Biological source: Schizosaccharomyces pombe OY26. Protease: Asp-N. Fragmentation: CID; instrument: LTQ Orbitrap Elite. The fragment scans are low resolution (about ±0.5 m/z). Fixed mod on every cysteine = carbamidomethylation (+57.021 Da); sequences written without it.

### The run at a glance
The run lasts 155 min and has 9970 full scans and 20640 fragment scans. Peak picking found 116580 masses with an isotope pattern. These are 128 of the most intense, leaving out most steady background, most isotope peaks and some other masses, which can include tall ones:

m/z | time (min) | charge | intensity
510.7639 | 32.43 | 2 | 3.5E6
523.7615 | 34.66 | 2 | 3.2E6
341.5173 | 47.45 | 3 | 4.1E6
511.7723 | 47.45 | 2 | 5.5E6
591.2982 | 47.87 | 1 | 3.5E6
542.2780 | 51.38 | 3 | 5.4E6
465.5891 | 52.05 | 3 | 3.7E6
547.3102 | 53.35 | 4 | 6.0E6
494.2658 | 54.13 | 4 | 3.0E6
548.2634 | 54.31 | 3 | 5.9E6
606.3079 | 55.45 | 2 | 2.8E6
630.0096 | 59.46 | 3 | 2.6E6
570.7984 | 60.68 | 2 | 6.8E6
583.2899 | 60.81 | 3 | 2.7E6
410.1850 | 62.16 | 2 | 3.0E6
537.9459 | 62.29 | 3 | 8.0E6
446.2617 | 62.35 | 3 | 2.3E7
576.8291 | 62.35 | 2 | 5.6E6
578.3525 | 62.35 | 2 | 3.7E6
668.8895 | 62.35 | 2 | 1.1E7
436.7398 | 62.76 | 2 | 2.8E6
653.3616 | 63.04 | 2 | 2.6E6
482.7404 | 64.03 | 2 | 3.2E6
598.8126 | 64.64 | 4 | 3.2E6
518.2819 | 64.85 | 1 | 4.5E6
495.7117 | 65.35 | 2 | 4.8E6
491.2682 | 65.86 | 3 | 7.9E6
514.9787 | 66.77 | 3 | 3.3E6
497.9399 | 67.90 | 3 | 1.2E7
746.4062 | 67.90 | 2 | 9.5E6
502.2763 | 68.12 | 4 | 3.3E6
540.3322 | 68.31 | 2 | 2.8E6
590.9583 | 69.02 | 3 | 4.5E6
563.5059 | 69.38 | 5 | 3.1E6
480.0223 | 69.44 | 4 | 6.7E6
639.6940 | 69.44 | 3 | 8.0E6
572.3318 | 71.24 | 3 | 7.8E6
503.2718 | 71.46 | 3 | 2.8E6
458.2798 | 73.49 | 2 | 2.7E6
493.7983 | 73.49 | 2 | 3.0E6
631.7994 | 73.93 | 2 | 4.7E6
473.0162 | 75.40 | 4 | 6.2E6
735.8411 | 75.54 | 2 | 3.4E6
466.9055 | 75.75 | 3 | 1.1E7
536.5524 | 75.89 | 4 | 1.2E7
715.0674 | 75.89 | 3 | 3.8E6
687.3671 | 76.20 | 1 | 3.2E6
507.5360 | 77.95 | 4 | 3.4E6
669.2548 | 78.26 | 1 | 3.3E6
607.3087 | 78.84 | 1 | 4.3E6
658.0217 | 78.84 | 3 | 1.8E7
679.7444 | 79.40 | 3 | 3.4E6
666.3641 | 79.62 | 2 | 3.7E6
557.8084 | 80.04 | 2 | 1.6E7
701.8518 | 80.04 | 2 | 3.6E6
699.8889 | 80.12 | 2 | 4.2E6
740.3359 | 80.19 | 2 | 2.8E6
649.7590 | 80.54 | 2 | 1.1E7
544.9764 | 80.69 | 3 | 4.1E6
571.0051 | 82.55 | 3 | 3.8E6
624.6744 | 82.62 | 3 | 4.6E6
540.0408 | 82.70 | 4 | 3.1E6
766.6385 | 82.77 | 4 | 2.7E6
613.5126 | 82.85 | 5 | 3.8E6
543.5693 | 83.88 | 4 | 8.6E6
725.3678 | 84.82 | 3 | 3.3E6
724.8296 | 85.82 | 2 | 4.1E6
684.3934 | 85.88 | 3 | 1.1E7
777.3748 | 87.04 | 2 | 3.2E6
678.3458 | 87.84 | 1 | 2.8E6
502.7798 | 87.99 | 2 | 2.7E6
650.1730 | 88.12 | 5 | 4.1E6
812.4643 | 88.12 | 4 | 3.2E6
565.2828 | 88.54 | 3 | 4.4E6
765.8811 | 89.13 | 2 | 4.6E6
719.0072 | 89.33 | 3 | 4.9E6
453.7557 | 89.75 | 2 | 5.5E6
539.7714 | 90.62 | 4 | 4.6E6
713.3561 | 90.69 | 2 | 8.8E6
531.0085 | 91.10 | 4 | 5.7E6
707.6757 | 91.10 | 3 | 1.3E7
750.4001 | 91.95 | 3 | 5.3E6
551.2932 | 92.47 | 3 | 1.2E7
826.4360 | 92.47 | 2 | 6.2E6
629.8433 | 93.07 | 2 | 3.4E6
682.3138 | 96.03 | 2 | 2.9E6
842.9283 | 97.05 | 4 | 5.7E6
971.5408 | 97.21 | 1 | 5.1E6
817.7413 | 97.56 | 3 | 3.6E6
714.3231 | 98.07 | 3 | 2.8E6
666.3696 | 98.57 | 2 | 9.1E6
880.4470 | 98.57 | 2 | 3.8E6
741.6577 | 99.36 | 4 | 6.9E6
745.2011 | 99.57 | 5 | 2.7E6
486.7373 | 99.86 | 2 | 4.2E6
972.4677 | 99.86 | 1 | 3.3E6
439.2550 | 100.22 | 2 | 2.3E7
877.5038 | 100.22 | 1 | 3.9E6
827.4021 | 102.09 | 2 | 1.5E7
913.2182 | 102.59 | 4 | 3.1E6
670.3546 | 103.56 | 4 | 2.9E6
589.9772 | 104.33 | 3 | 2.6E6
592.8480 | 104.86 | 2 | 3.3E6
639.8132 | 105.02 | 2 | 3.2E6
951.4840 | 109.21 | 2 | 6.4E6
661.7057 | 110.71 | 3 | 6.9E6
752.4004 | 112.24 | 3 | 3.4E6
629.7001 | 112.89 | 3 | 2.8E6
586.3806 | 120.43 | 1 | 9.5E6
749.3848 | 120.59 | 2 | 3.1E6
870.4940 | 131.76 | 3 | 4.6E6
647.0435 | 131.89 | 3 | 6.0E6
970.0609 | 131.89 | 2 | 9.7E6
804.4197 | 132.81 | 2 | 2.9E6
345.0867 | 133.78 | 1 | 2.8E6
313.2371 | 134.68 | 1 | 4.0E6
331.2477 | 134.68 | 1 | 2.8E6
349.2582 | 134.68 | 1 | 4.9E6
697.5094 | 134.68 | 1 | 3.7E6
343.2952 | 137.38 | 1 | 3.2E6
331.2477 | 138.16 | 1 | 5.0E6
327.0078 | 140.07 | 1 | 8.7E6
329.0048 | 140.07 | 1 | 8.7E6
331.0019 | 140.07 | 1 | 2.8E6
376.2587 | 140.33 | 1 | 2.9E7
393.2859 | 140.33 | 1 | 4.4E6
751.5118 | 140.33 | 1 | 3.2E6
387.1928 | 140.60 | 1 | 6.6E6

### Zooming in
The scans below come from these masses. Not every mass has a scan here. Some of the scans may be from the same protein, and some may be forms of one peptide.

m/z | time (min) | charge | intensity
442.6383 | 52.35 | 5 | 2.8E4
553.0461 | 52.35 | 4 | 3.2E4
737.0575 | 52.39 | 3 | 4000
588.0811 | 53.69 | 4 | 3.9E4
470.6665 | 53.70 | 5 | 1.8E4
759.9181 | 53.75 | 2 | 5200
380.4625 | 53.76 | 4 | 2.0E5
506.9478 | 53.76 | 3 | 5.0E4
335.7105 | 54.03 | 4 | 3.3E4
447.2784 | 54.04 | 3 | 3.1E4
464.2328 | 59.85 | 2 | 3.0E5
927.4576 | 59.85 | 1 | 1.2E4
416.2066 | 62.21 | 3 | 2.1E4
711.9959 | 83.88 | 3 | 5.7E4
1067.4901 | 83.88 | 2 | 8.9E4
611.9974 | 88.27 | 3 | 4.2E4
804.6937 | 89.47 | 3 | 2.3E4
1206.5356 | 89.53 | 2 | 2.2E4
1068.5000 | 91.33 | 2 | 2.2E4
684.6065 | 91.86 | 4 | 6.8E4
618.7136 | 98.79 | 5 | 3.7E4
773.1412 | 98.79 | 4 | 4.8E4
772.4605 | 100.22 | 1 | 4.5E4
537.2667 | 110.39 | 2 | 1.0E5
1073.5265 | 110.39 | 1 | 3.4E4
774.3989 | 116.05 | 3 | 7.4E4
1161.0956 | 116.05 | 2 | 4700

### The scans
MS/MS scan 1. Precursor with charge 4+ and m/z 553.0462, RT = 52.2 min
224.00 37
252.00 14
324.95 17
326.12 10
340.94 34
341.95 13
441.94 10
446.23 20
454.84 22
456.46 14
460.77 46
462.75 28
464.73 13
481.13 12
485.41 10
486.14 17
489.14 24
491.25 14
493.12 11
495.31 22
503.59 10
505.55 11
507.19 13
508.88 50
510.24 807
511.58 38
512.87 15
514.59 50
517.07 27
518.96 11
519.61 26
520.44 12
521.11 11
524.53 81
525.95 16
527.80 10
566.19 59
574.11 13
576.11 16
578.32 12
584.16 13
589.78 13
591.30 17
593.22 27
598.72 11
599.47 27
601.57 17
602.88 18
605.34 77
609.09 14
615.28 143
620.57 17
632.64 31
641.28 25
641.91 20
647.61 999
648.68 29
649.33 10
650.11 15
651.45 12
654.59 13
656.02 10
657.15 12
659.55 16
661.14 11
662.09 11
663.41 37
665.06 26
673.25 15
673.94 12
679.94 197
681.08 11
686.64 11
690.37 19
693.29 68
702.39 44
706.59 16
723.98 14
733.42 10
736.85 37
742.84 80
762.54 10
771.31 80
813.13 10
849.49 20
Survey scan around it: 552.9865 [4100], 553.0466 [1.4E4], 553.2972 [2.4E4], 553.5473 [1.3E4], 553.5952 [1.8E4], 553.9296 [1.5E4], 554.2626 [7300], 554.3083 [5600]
What it could be:
1) DGPPFATGRPHHGHLLASTIK - 98%
Interpreted peaks:
* 519.61 = y5
* 632.64 = y6 +L
* 615.28 = y17(3+)
* 647.61 = y18(3+) +P
* 679.94 = y19(3+) +P
* 514.59 = b5
* 520.44 = y5 iso1

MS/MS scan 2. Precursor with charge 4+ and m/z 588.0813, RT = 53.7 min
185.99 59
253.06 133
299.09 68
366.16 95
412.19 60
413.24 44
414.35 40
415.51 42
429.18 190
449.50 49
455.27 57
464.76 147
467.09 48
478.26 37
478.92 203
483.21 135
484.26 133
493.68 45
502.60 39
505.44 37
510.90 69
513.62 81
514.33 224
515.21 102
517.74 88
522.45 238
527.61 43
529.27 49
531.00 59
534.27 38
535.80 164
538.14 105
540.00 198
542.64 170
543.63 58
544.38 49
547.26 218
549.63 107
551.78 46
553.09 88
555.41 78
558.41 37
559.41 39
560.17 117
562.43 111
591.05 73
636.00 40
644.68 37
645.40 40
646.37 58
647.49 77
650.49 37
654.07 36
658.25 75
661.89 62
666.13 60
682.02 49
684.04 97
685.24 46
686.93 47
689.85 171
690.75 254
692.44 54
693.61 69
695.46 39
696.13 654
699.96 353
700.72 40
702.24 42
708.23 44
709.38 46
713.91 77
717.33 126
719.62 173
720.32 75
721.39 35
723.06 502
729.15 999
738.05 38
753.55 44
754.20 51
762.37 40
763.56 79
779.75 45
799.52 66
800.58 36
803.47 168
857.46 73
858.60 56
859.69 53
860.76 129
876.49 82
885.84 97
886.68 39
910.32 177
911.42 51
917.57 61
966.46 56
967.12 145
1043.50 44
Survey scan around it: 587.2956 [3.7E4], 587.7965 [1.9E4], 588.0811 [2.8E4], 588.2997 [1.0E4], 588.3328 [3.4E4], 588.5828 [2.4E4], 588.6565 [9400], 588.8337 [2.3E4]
What it could be:
1) DHITIPSKKGKGTLHRVSEVF - 85%
Interpreted peaks:
* 699.96 = y19(3+)
* 253.06 = b2 +DH
* 366.16 = b3 +I
* 467.09 = b4 +T
* 696.13 = b19(3+)
* 562.43 = b5-H2O or y5-H2O
* 729.15 = b20(3+) or y13(2+)
* 876.49 = b16-H2O(2+) or y16-H2O(2+)
* 885.84 = y16(2+) or b16(2+)

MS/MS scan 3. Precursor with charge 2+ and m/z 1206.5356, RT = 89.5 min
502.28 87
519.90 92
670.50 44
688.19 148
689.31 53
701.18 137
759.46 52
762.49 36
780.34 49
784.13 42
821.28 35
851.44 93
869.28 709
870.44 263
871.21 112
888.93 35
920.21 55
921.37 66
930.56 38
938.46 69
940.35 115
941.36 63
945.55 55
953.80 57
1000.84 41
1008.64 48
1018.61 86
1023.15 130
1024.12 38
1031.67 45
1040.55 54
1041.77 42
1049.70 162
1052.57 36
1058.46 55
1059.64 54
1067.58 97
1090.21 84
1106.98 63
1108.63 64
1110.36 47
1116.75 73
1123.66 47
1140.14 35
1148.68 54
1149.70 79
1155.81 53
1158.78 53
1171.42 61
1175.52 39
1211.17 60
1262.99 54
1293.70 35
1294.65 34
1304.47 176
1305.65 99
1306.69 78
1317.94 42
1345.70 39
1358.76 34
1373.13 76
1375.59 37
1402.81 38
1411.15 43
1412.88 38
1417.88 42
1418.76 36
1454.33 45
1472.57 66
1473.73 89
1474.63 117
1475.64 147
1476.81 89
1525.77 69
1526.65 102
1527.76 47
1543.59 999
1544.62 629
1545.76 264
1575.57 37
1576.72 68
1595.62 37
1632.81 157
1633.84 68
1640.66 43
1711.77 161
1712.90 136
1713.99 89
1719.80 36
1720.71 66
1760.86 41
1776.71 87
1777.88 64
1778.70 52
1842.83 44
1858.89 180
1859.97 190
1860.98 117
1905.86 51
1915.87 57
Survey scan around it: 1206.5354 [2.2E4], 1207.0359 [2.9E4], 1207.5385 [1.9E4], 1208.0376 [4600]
What it could be:
1) DYVEEGSGTGIVHQAPAFGEADY - 99%
Interpreted peaks:
* 701.18 = y6
* 869.28 = y8 +PA
* 940.35 = y9 +A
* 1304.47 = y12 +VHQ
* 1474.63 = y14 +GI
* 1632.81 = y16 +GT
* 1719.80 = y17 +S
* 1776.71 = y18 +G
* 888.93 = y18(2+)
* 1905.86 = y19 +E
* 1067.58 = y21(2+) +VE
* 780.34 = b7
* 938.46 = b9 +GT
* 1472.57 = b14
* 1543.59 = b15 +A
* 1640.66 = b16 +P
* 1711.77 = b17 +A
* 1858.89 = b18 +F
* 1915.87 = b19 +G
* 1023.15 = b20(2+) +E
* 920.21 = b9-H2O
* 1526.65 = b15-NH3
* 851.44 = y17-H2O(2+) or y8-H2O
* 870.44 = y8 iso1
* 941.36 = y9 iso1
* 1305.65 = y12 iso1
* 1527.76 = b15-NH3 iso1
* 1544.62 = b15 iso1
* 1633.84 = y16 iso1
* 1712.90 = b17 iso1
* 1777.88 = y18 iso1
* 1859.97 = b18 iso1

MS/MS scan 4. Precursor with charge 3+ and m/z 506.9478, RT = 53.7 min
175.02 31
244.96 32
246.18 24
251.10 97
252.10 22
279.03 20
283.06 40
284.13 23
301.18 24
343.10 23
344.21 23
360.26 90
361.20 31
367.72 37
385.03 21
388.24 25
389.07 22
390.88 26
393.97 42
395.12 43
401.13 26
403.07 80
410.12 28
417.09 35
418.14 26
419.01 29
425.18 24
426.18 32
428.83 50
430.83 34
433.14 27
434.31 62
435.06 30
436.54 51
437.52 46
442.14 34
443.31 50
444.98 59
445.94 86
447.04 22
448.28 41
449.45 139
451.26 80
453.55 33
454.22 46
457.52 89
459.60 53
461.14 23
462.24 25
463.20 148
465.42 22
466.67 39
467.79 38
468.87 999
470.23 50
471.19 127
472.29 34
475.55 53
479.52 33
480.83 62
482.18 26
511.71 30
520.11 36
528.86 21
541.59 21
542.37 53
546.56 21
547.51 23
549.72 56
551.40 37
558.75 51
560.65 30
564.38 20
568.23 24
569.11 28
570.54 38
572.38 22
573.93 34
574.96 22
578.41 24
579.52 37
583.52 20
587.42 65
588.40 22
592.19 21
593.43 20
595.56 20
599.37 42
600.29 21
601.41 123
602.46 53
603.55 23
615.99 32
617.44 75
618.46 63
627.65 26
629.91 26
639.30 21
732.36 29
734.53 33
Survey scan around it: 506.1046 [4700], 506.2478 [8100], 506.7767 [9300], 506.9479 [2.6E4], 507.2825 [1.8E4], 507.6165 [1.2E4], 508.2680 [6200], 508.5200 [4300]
What it could be:
1) DKRFANWLKNAR - 90%
Interpreted peaks:
* 360.26 = y3 +NAR
* 601.41 = y5 +LK
* 468.87 = y11(3+)
* 471.19 = y4-NH3
* 361.20 = y3 iso1
* 472.29 = y4-NH3 iso1
* 602.46 = y5 iso1

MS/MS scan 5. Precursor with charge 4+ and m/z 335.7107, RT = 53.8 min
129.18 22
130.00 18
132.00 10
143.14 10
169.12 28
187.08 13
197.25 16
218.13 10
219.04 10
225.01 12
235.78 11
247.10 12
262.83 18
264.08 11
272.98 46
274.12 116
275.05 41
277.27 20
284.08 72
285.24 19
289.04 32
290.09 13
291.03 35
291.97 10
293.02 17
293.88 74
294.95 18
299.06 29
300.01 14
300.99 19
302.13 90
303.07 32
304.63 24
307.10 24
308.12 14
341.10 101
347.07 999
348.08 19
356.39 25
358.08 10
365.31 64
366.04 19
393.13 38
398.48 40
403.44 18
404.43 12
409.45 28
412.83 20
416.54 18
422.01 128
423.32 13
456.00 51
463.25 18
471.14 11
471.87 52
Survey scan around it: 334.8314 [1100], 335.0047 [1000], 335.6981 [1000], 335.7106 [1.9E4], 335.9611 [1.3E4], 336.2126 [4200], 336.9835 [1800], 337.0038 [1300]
What it could be:
1) DWPVLGKKLRK - 99%
Interpreted peaks:
* 365.31 = y6(2+)
* 422.01 = y7(2+) +L
* 347.07 = y9(3+) +PV
* 302.13 = b2 +DW
* 284.08 = b2-H2O
* 274.12 = a2

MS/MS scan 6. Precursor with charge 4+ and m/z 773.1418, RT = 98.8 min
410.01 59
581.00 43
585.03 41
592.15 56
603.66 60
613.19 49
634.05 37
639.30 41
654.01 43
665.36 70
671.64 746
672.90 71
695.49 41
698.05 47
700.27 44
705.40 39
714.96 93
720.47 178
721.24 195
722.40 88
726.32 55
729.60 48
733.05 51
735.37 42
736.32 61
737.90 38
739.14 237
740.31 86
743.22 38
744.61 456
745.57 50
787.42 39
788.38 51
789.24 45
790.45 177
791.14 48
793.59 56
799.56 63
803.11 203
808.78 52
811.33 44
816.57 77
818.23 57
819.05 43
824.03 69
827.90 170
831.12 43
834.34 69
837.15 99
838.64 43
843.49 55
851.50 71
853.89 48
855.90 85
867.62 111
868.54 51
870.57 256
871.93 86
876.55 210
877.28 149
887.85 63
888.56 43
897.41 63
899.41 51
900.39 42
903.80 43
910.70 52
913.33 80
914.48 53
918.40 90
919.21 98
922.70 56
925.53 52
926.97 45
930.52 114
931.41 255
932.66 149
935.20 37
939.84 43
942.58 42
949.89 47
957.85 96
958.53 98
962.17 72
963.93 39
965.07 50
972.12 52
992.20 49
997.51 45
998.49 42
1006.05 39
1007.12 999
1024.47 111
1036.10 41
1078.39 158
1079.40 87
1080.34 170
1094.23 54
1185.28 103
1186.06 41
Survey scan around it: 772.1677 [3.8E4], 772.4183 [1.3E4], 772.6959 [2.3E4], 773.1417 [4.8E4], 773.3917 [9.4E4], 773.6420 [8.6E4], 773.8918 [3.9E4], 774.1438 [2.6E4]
What it could be:
1) DGQKYEPLFPYFKSTFGERAFKLYSA - 99%
Interpreted peaks:
* 739.14 = y13(2+)
* 803.11 = y14(2+) +K
* 876.55 = y15(2+) +F
* 957.85 = y16(2+) +Y
* 671.64 = y17(3+) +P
* 1080.34 = y18(2+) +F
* 720.47 = y18(3+)
* 1185.28 = y20(2+) +PL
* 930.52 = y23(3+) +KYE
* 592.15 = b5
* 721.24 = b6 +E
* 818.23 = b7 +P
* 931.41 = b8 +L
* 1078.39 = b9 +F
* 837.15 = b21(3+)
* 867.62 = y15-H2O(2+)
* 913.33 = b8-H2O
* 790.45 = y20(3+) or a7
* 722.40 = b6 iso1
* 914.48 = b8-H2O iso1
* 1079.40 = b9 iso1

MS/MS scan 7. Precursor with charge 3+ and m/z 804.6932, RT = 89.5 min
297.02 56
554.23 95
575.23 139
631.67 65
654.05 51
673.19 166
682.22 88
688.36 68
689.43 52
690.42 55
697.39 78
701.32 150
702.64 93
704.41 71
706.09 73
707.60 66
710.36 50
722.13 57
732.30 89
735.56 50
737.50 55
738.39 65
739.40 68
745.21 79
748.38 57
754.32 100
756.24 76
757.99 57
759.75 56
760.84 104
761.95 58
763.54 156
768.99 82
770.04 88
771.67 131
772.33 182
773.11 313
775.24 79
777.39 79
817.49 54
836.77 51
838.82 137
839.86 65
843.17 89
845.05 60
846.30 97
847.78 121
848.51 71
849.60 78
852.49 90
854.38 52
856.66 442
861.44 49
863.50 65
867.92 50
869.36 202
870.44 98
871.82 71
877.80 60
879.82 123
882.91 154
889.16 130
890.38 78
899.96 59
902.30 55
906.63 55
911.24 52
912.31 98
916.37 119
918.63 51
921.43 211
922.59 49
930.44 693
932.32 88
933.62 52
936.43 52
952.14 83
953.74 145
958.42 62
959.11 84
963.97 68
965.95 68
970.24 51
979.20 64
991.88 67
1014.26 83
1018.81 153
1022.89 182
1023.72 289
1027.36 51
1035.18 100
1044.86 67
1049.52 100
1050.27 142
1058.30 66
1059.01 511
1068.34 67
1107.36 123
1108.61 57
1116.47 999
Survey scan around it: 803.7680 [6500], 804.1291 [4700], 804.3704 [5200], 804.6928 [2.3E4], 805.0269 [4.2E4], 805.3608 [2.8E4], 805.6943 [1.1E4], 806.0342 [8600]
The same neutral mass as scan 3, in a different charge state and at about the same time. The peaks in common include scan 3's b20(2+), y6, y8 and y18(2+).
What it could be:
1) DYVEEGSGTGIVHQAPAFGEADY - 99%
Interpreted peaks:
* 297.02 = y2 +DY
* 554.23 = y5 +GEA
* 701.32 = y6 +F
* 772.33 = y7 +A
* 869.36 = y8 +P
* 1068.34 = y10 +QA
* 889.16 = y18(2+)
* 953.74 = y19(2+) +E
* 673.19 = b13(2+)
* 856.66 = b17(2+)
* 1022.89 = b20(2+) +FGE
* 1116.47 = b22(2+) +AD
* 754.32 = y7-H2O
* 763.54 = b15-H2O(2+)
* 1049.52 = b21-H2O(2+)
* 870.44 = y8 iso1

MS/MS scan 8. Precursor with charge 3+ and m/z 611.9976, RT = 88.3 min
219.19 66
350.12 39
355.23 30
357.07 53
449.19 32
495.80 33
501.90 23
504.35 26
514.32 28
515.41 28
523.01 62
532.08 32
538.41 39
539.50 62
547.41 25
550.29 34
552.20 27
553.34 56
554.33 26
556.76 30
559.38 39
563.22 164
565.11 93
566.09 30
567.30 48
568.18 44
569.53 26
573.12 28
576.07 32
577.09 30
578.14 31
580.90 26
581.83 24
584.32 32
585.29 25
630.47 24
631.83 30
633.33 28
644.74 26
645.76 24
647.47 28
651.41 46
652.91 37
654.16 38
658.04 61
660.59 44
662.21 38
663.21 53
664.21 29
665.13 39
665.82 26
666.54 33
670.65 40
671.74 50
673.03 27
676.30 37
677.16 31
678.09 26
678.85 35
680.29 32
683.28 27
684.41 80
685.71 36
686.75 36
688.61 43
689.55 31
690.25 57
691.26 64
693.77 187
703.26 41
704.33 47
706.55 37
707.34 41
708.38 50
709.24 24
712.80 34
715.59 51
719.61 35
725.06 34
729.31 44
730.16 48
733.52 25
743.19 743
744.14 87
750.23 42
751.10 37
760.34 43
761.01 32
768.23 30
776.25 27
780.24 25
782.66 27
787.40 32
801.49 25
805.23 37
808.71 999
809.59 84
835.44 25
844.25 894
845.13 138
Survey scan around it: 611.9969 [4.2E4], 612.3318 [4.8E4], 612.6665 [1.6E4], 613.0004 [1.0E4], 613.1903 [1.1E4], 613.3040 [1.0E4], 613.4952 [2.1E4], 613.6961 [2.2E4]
What it could be:
1) DKAPYKNVIVSGLVMAE - 99%
Interpreted peaks:
* 219.19 = y2 +AE
* 350.12 = y3 +M
* 449.19 = y4 +V
* 565.11 = b10(2+)
* 693.77 = b13(2+) +SGL
* 743.19 = b14(2+) +V
* 808.71 = b15(2+) +M
* 844.25 = b16(2+) +A
* 563.22 = b16(3+)
* 684.41 = b13-H2O(2+)

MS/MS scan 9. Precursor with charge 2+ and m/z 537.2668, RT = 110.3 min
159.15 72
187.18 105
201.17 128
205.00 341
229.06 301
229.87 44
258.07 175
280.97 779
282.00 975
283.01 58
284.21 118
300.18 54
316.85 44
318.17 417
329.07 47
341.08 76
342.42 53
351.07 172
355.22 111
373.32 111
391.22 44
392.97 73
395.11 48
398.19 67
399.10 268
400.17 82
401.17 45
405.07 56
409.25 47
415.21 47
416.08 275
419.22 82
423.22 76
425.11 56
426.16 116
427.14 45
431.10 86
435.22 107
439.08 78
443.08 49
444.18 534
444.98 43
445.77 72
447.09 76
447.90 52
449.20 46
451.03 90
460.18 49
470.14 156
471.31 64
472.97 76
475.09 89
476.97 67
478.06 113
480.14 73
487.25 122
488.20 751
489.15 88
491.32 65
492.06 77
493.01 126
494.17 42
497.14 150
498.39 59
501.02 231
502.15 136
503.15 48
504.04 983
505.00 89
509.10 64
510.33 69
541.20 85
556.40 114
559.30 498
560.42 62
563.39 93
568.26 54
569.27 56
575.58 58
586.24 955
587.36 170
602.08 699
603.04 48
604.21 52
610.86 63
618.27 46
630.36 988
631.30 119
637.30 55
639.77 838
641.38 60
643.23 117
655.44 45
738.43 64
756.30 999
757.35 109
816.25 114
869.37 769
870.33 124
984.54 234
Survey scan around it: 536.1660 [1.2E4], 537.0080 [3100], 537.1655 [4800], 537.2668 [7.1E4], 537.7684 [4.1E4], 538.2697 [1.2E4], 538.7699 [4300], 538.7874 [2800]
What it could be:
1) DAAWAAGIIDA - 99%
Interpreted peaks:
* 205.00 = y2 +DA
* 318.17 = y3 +I
* 431.10 = y4 +I
* 488.20 = y5 +G
* 559.30 = y6 +A
* 630.36 = y7 +A
* 187.18 = b2 +DA
* 258.07 = b3 +A
* 444.18 = b4 +W
* 586.24 = b6 +AA
* 643.23 = b7 +G
* 756.30 = b8 +I
* 869.37 = b9 +I
* 984.54 = b10 +D
* 300.18 = y3-H2O
* 426.16 = b4-H2O
* 497.14 = b5-H2O
* 568.26 = b6-H2O
* 738.43 = b8-H2O
* 416.08 = a4
* 487.25 = a5
* 427.14 = b4-H2O iso1
* 489.15 = y5 iso1
* 560.42 = y6 iso1
* 587.36 = b6 iso1
* 631.30 = y7 iso1
* 757.35 = b8 iso1
* 870.33 = b9 iso1

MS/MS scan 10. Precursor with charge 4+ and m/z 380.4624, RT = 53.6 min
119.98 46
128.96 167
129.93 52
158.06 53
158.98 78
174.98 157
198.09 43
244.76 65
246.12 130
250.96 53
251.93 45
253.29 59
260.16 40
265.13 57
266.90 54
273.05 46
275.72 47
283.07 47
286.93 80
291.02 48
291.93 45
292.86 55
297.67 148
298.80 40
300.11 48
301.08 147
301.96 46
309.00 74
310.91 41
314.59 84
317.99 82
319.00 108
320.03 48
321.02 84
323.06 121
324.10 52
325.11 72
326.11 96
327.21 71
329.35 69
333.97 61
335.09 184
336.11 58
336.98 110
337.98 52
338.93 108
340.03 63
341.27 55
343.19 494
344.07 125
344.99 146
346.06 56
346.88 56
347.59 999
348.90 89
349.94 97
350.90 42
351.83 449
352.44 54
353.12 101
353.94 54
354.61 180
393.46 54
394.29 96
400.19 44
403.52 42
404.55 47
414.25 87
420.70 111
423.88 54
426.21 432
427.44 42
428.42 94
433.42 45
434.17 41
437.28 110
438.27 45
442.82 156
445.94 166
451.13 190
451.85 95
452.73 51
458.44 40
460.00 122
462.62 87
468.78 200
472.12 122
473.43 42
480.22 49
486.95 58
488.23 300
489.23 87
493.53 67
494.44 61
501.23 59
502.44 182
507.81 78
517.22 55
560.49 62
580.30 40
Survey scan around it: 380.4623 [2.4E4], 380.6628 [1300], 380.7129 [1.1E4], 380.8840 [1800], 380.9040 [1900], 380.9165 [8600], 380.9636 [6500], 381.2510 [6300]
What it could be:
1) DKRFANWLKNAR - 99%
Interpreted peaks:
* 174.98 = y1 +R
* 246.12 = y2 +A
* 488.23 = y4 +KN
* 394.29 = y6(2+) +WL
* 426.21 = y10(3+)
* 400.19 = b3 +DKR
* 460.00 = b7(2+)
* 489.23 = y4 iso1

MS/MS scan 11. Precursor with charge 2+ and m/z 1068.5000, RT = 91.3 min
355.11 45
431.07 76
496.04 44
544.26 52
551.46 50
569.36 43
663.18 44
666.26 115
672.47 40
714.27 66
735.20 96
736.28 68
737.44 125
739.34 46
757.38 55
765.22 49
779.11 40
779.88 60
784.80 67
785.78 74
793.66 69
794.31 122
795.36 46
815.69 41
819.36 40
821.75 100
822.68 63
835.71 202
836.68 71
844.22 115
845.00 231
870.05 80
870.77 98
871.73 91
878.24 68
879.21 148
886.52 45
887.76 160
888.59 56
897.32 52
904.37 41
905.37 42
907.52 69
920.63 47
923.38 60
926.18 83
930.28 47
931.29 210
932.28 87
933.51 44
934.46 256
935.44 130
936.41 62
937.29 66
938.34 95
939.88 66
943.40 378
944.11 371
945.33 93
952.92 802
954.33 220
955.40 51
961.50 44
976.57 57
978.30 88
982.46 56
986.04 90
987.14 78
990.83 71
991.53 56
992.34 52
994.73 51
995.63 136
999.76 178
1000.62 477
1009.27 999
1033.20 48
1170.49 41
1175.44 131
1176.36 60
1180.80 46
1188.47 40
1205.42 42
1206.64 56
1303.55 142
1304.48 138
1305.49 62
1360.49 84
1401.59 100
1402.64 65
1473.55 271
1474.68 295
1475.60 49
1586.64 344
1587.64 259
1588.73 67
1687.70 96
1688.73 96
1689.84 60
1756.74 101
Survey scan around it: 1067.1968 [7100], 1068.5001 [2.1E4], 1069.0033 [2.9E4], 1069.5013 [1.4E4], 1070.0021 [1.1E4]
What it could be:
1) DHQPPCPVDEQGLLTSEIT - 99%
Interpreted peaks:
* 663.18 = y6
* 961.50 = y9 +QGL
* 1205.42 = y11 +DE
* 1401.59 = y13 +PV
* 735.20 = b6
* 931.29 = b8 +PV
* 1175.44 = b10 +DE
* 1303.55 = b11 +Q
* 1360.49 = b12 +G
* 1473.55 = b13 +L
* 737.44 = b13(2+)
* 1586.64 = b14 +L
* 1687.70 = b15 +T
* 952.92 = b17(2+) +SE
* 1009.27 = b18(2+) +I
* 431.07 = y4-H2O
* 1188.47 = y11-NH3
* 1756.74 = b16-H2O
* 943.40 = y9-H2O or b17-H2O(2+)
* 932.28 = b8 iso1
* 1176.36 = b10 iso1
* 1402.64 = y13 iso1
* 1474.68 = b13 iso1
* 1587.64 = b14 iso1
* 1688.73 = b15 iso1

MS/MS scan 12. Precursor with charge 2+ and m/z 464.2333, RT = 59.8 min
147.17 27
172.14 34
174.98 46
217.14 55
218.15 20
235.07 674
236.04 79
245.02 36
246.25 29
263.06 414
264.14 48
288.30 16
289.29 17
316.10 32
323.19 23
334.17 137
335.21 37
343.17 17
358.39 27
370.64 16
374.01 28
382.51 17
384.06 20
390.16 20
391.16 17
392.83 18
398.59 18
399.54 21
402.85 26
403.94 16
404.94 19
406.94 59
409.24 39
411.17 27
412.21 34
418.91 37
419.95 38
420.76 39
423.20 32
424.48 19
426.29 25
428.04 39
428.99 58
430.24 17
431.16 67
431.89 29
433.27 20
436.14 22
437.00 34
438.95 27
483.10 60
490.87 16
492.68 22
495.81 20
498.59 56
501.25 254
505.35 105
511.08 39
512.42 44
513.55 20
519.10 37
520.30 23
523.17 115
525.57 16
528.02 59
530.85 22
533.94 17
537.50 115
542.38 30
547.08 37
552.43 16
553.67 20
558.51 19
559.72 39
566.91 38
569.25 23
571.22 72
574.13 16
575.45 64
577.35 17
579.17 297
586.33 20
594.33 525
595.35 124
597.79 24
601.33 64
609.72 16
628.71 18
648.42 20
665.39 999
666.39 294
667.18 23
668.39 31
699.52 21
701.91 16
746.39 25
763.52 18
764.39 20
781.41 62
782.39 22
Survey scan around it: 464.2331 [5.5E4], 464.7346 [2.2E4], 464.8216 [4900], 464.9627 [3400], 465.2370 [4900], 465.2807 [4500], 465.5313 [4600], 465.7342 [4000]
What it could be:
1) DFAGQYVK - 99%
Interpreted peaks:
* 147.17 = y1 +K
* 246.25 = y2 +V
* 409.24 = y3 +Y
* 537.50 = y4 +Q
* 594.33 = y5 +G
* 665.39 = y6 +A
* 263.06 = b2 +DF
* 334.17 = b3 +A
* 781.41 = b7
* 316.10 = b3-H2O
* 501.25 = b5-H2O
* 764.39 = b7-NH3
* 235.07 = a2
* 595.35 = y5 iso1
* 666.39 = y6 iso1
* 782.39 = b7 iso1

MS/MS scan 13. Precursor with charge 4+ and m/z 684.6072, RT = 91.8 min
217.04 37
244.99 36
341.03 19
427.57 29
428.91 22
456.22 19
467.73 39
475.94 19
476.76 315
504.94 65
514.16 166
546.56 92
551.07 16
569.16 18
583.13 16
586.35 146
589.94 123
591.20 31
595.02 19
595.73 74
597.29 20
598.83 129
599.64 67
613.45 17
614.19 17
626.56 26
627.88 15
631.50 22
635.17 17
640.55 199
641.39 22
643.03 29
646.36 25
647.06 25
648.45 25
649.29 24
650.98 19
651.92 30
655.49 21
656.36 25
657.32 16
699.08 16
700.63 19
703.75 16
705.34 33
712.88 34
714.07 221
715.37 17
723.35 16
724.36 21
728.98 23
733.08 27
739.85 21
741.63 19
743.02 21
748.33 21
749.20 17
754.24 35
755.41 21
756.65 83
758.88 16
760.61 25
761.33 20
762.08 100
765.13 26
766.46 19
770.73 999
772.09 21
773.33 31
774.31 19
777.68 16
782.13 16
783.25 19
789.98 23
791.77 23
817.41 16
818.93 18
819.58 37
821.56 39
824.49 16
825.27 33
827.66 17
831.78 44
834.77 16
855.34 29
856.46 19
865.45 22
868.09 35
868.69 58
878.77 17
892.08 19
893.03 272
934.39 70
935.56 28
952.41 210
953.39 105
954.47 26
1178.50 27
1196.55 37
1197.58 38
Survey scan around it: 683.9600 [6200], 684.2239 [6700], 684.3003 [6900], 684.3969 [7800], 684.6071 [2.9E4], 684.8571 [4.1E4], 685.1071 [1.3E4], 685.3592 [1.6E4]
What it could be:
1) DKNEISLRSVHFLPFPTYKSELD - 99%
Interpreted peaks:
* 591.20 = y5
* 754.24 = y6 +Y
* 855.34 = y7 +T
* 952.41 = y8 +P
* 1196.55 = y10 +PF
* 598.83 = y10(2+)
* 728.98 = y12(2+) +FL
* 640.55 = b11(2+)
* 714.07 = b12(2+) +F
* 770.73 = b13(2+) +L
* 514.16 = b13(3+)
* 546.56 = b14(3+) +P
* 755.41 = y6 iso1
* 856.46 = y7 iso1
* 953.39 = y8 iso1

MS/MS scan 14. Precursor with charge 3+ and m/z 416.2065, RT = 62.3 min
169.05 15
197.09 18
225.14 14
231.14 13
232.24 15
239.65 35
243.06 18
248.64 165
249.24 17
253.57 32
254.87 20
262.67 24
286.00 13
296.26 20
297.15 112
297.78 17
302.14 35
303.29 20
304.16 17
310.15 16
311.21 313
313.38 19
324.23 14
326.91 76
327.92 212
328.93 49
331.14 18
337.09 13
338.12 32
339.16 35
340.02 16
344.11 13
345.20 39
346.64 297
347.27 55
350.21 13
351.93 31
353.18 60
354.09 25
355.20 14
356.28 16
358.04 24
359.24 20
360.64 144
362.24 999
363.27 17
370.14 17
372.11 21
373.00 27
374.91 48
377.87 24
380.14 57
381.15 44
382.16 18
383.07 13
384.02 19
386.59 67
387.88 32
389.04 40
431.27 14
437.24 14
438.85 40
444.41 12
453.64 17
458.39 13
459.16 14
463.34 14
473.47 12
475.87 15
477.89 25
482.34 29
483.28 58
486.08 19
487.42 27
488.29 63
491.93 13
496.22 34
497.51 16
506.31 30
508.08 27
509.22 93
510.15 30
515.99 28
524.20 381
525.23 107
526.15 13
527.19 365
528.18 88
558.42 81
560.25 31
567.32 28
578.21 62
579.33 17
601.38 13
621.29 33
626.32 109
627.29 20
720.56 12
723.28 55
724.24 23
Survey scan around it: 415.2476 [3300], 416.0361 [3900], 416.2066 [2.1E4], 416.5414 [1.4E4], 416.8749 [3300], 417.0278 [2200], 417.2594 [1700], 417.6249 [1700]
What it could be:
1) DTHGLPVEHEI - 99%
Interpreted peaks:
* 527.19 = y4
* 626.32 = y5 +V
* 723.28 = y6 +P
* 362.24 = y6(2+)
* 524.20 = b5
* 621.29 = b6 +P
* 311.21 = b6(2+)
* 360.64 = b7(2+) +V
* 558.42 = b10(2+) +EHE
* 509.22 = y4-H2O
* 510.15 = y4-H2O iso1
* 525.23 = b5 iso1
* 528.18 = y4 iso1
* 627.29 = y5 iso1
* 724.24 = y6 iso1

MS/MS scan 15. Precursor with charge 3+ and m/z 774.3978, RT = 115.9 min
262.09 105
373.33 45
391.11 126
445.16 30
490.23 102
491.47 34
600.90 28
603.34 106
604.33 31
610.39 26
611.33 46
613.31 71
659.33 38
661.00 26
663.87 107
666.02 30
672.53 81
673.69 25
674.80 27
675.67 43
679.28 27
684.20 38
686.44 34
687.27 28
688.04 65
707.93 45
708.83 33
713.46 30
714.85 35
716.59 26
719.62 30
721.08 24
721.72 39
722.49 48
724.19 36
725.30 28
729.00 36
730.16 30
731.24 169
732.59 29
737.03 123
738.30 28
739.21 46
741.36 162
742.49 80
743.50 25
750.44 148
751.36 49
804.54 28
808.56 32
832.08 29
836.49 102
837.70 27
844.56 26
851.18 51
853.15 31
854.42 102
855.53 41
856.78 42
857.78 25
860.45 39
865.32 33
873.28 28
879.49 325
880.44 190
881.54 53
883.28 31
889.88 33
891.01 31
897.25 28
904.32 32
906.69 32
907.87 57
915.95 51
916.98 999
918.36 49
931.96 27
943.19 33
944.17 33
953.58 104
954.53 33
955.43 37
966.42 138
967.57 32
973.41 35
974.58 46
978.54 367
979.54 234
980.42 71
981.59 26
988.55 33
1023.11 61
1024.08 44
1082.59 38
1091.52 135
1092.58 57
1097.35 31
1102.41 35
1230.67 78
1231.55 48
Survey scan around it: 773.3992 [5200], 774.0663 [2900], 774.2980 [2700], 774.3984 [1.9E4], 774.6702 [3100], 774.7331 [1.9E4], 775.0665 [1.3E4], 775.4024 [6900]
What it could be:
1) (ac)-SFNVPKEEEKIVEFWREI - 99%
Interpreted peaks:
* 603.34 = y4
* 750.44 = y5 +F
* 879.49 = y6 +E
* 978.54 = y7 +V
* 1091.52 = y8 +I
* 610.39 = y9(2+) +K
* 966.42 = y15(2+)
* 391.11 = b3 +(ac)-SFN
* 490.23 = b4 +V
* 973.41 = b8
* 1230.67 = b10 +EK
* 672.53 = b11(2+) +I
* 955.43 = b8-H2O
* 604.33 = y4 iso1
* 751.36 = y5 iso1
* 880.44 = y6 iso1
* 979.54 = y7 iso1
* 1092.58 = y8 iso1
* 1231.55 = b10 iso1

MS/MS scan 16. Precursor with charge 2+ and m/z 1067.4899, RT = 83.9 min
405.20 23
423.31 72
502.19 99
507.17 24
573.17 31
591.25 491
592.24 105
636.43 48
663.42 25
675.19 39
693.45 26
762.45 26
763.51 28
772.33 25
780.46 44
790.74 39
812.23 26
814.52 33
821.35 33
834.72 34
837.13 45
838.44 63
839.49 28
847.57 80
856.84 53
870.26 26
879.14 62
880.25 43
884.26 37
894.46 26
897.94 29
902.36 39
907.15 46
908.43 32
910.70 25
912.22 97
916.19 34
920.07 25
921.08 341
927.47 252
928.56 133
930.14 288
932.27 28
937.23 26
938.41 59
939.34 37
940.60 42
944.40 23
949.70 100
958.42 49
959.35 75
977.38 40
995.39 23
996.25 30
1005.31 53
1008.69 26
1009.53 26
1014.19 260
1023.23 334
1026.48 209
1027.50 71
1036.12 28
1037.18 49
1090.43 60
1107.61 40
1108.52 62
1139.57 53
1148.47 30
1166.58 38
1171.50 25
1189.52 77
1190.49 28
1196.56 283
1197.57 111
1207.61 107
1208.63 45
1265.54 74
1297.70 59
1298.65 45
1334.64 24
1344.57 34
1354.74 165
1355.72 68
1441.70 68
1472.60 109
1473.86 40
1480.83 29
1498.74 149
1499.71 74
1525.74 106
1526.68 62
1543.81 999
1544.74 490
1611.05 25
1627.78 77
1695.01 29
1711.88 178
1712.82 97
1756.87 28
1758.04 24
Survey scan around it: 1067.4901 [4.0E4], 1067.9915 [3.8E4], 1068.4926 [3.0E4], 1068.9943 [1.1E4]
Relative to scan 3, the neutral mass is about 278.09 Da lighter. Shared peaks include scan 3's b7, b9, b14, b15, b17 and b20(2+). Shifted by that mass: that scan's y6 to 423.31 (y4 here), y8 to 591.25 (y6 here), y12 to 1026.48 (y10 here), y14 to 1196.56 (y12 here), y16 to 1354.74 (y14 here).
What it could be:
1) DYVEEGSGTGIVHQAPAFGEA - 99%
Interpreted peaks:
* 423.31 = y4
* 591.25 = y6 +PA
* 927.47 = y9 +HQA
* 1026.48 = y10 +V
* 1139.57 = y11 +I
* 1196.56 = y12 +G
* 1297.70 = y13 +T
* 1354.74 = y14 +G
* 1441.70 = y15 +S
* 1498.74 = y16 +G
* 1627.78 = y17 +E
* 1756.87 = y18 +E
* 507.17 = b4
* 780.46 = b7 +EGS
* 938.41 = b9 +GT
* 995.39 = b10 +G
* 1108.52 = b11 +I
* 1207.61 = b12 +V
* 1344.57 = b13 +H
* 1472.60 = b14 +Q
* 1543.81 = b15 +A
* 1711.88 = b17 +PA
* 930.14 = b18(2+) +F
* 1023.23 = b20(2+) +GE
* 405.20 = y4-H2O
* 1480.83 = y16-H2O
* 675.19 = b6-H2O
* 977.38 = b10-H2O
* 1090.43 = b11-H2O
* 1189.52 = b12-H2O
* 1525.74 = b15-H2O
* 921.08 = b18-H2O(2+)
* 1014.19 = b20-H2O(2+)
* 592.24 = y6 iso1
* 928.56 = y9 iso1
* 939.34 = b9 iso1
* 1027.50 = y10 iso1
* 1190.49 = b12-H2O iso1
* 1197.57 = y12 iso1
* 1208.63 = b12 iso1
* 1298.65 = y13 iso1
* 1355.72 = y14 iso1
* 1499.71 = y16 iso1
* 1544.74 = b15 iso1
* 1712.82 = b17 iso1
* 1758.04 = y18 iso1

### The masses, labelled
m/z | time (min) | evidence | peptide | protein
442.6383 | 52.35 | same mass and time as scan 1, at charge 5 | DGPPFATGRPHHGHLLASTIK | irs1
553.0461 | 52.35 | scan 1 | DGPPFATGRPHHGHLLASTIK | irs1
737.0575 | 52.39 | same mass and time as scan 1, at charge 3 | DGPPFATGRPHHGHLLASTIK | irs1
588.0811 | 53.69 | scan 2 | DHITIPSKKGKGTLHRVSEVF | irs1
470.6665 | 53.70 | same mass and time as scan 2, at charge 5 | DHITIPSKKGKGTLHRVSEVF | irs1
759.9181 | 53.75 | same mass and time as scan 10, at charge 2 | DKRFANWLKNAR | irs1
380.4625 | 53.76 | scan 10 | DKRFANWLKNAR | irs1
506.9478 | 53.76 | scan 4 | DKRFANWLKNAR | irs1
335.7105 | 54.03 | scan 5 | DWPVLGKKLRK | irs1
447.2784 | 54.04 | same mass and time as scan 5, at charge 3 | DWPVLGKKLRK | irs1
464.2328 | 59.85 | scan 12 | DFAGQYVK | irs1
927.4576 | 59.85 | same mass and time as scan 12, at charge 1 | DFAGQYVK | irs1
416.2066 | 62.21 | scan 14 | DTHGLPVEHEI | irs1
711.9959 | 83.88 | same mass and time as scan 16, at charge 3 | DYVEEGSGTGIVHQAPAFGEA | irs1
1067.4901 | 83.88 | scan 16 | DYVEEGSGTGIVHQAPAFGEA | irs1
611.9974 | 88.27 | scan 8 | DKAPYKNVIVSGLVMAE | irs1
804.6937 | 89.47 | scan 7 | DYVEEGSGTGIVHQAPAFGEADY | irs1
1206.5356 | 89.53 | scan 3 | DYVEEGSGTGIVHQAPAFGEADY | irs1
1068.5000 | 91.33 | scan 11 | DHQPPCPVDEQGLLTSEIT | irs1
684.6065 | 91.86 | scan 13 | DKNEISLRSVHFLPFPTYKSELD | irs1
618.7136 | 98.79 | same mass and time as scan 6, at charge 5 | DGQKYEPLFPYFKSTFGERAFKLYSA | irs1
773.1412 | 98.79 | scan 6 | DGQKYEPLFPYFKSTFGERAFKLYSA | irs1
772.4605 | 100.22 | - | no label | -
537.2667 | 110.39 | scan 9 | DAAWAAGIIDA | irs1
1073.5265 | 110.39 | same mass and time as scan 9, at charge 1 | DAAWAAGIIDA | irs1
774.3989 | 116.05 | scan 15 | (ac)-SFNVPKEEEKIVEFWREI | irs1
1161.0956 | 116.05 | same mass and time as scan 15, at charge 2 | (ac)-SFNVPKEEEKIVEFWREI | irs1

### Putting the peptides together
- Scans 1, 2, 3, 4, 5, 6, 7, 8, 9, 10, 11, 12, 13, 14, 15 and 16: 14 peptides of Isoleucine--tRNA ligase, cytoplasmic (irs1, O13651). These scans cover residues 2-19, 39-59, 80-90, 281-367, 438-449, 501-521, 577-593, 787-809 and 892-902 of its 1064 residues.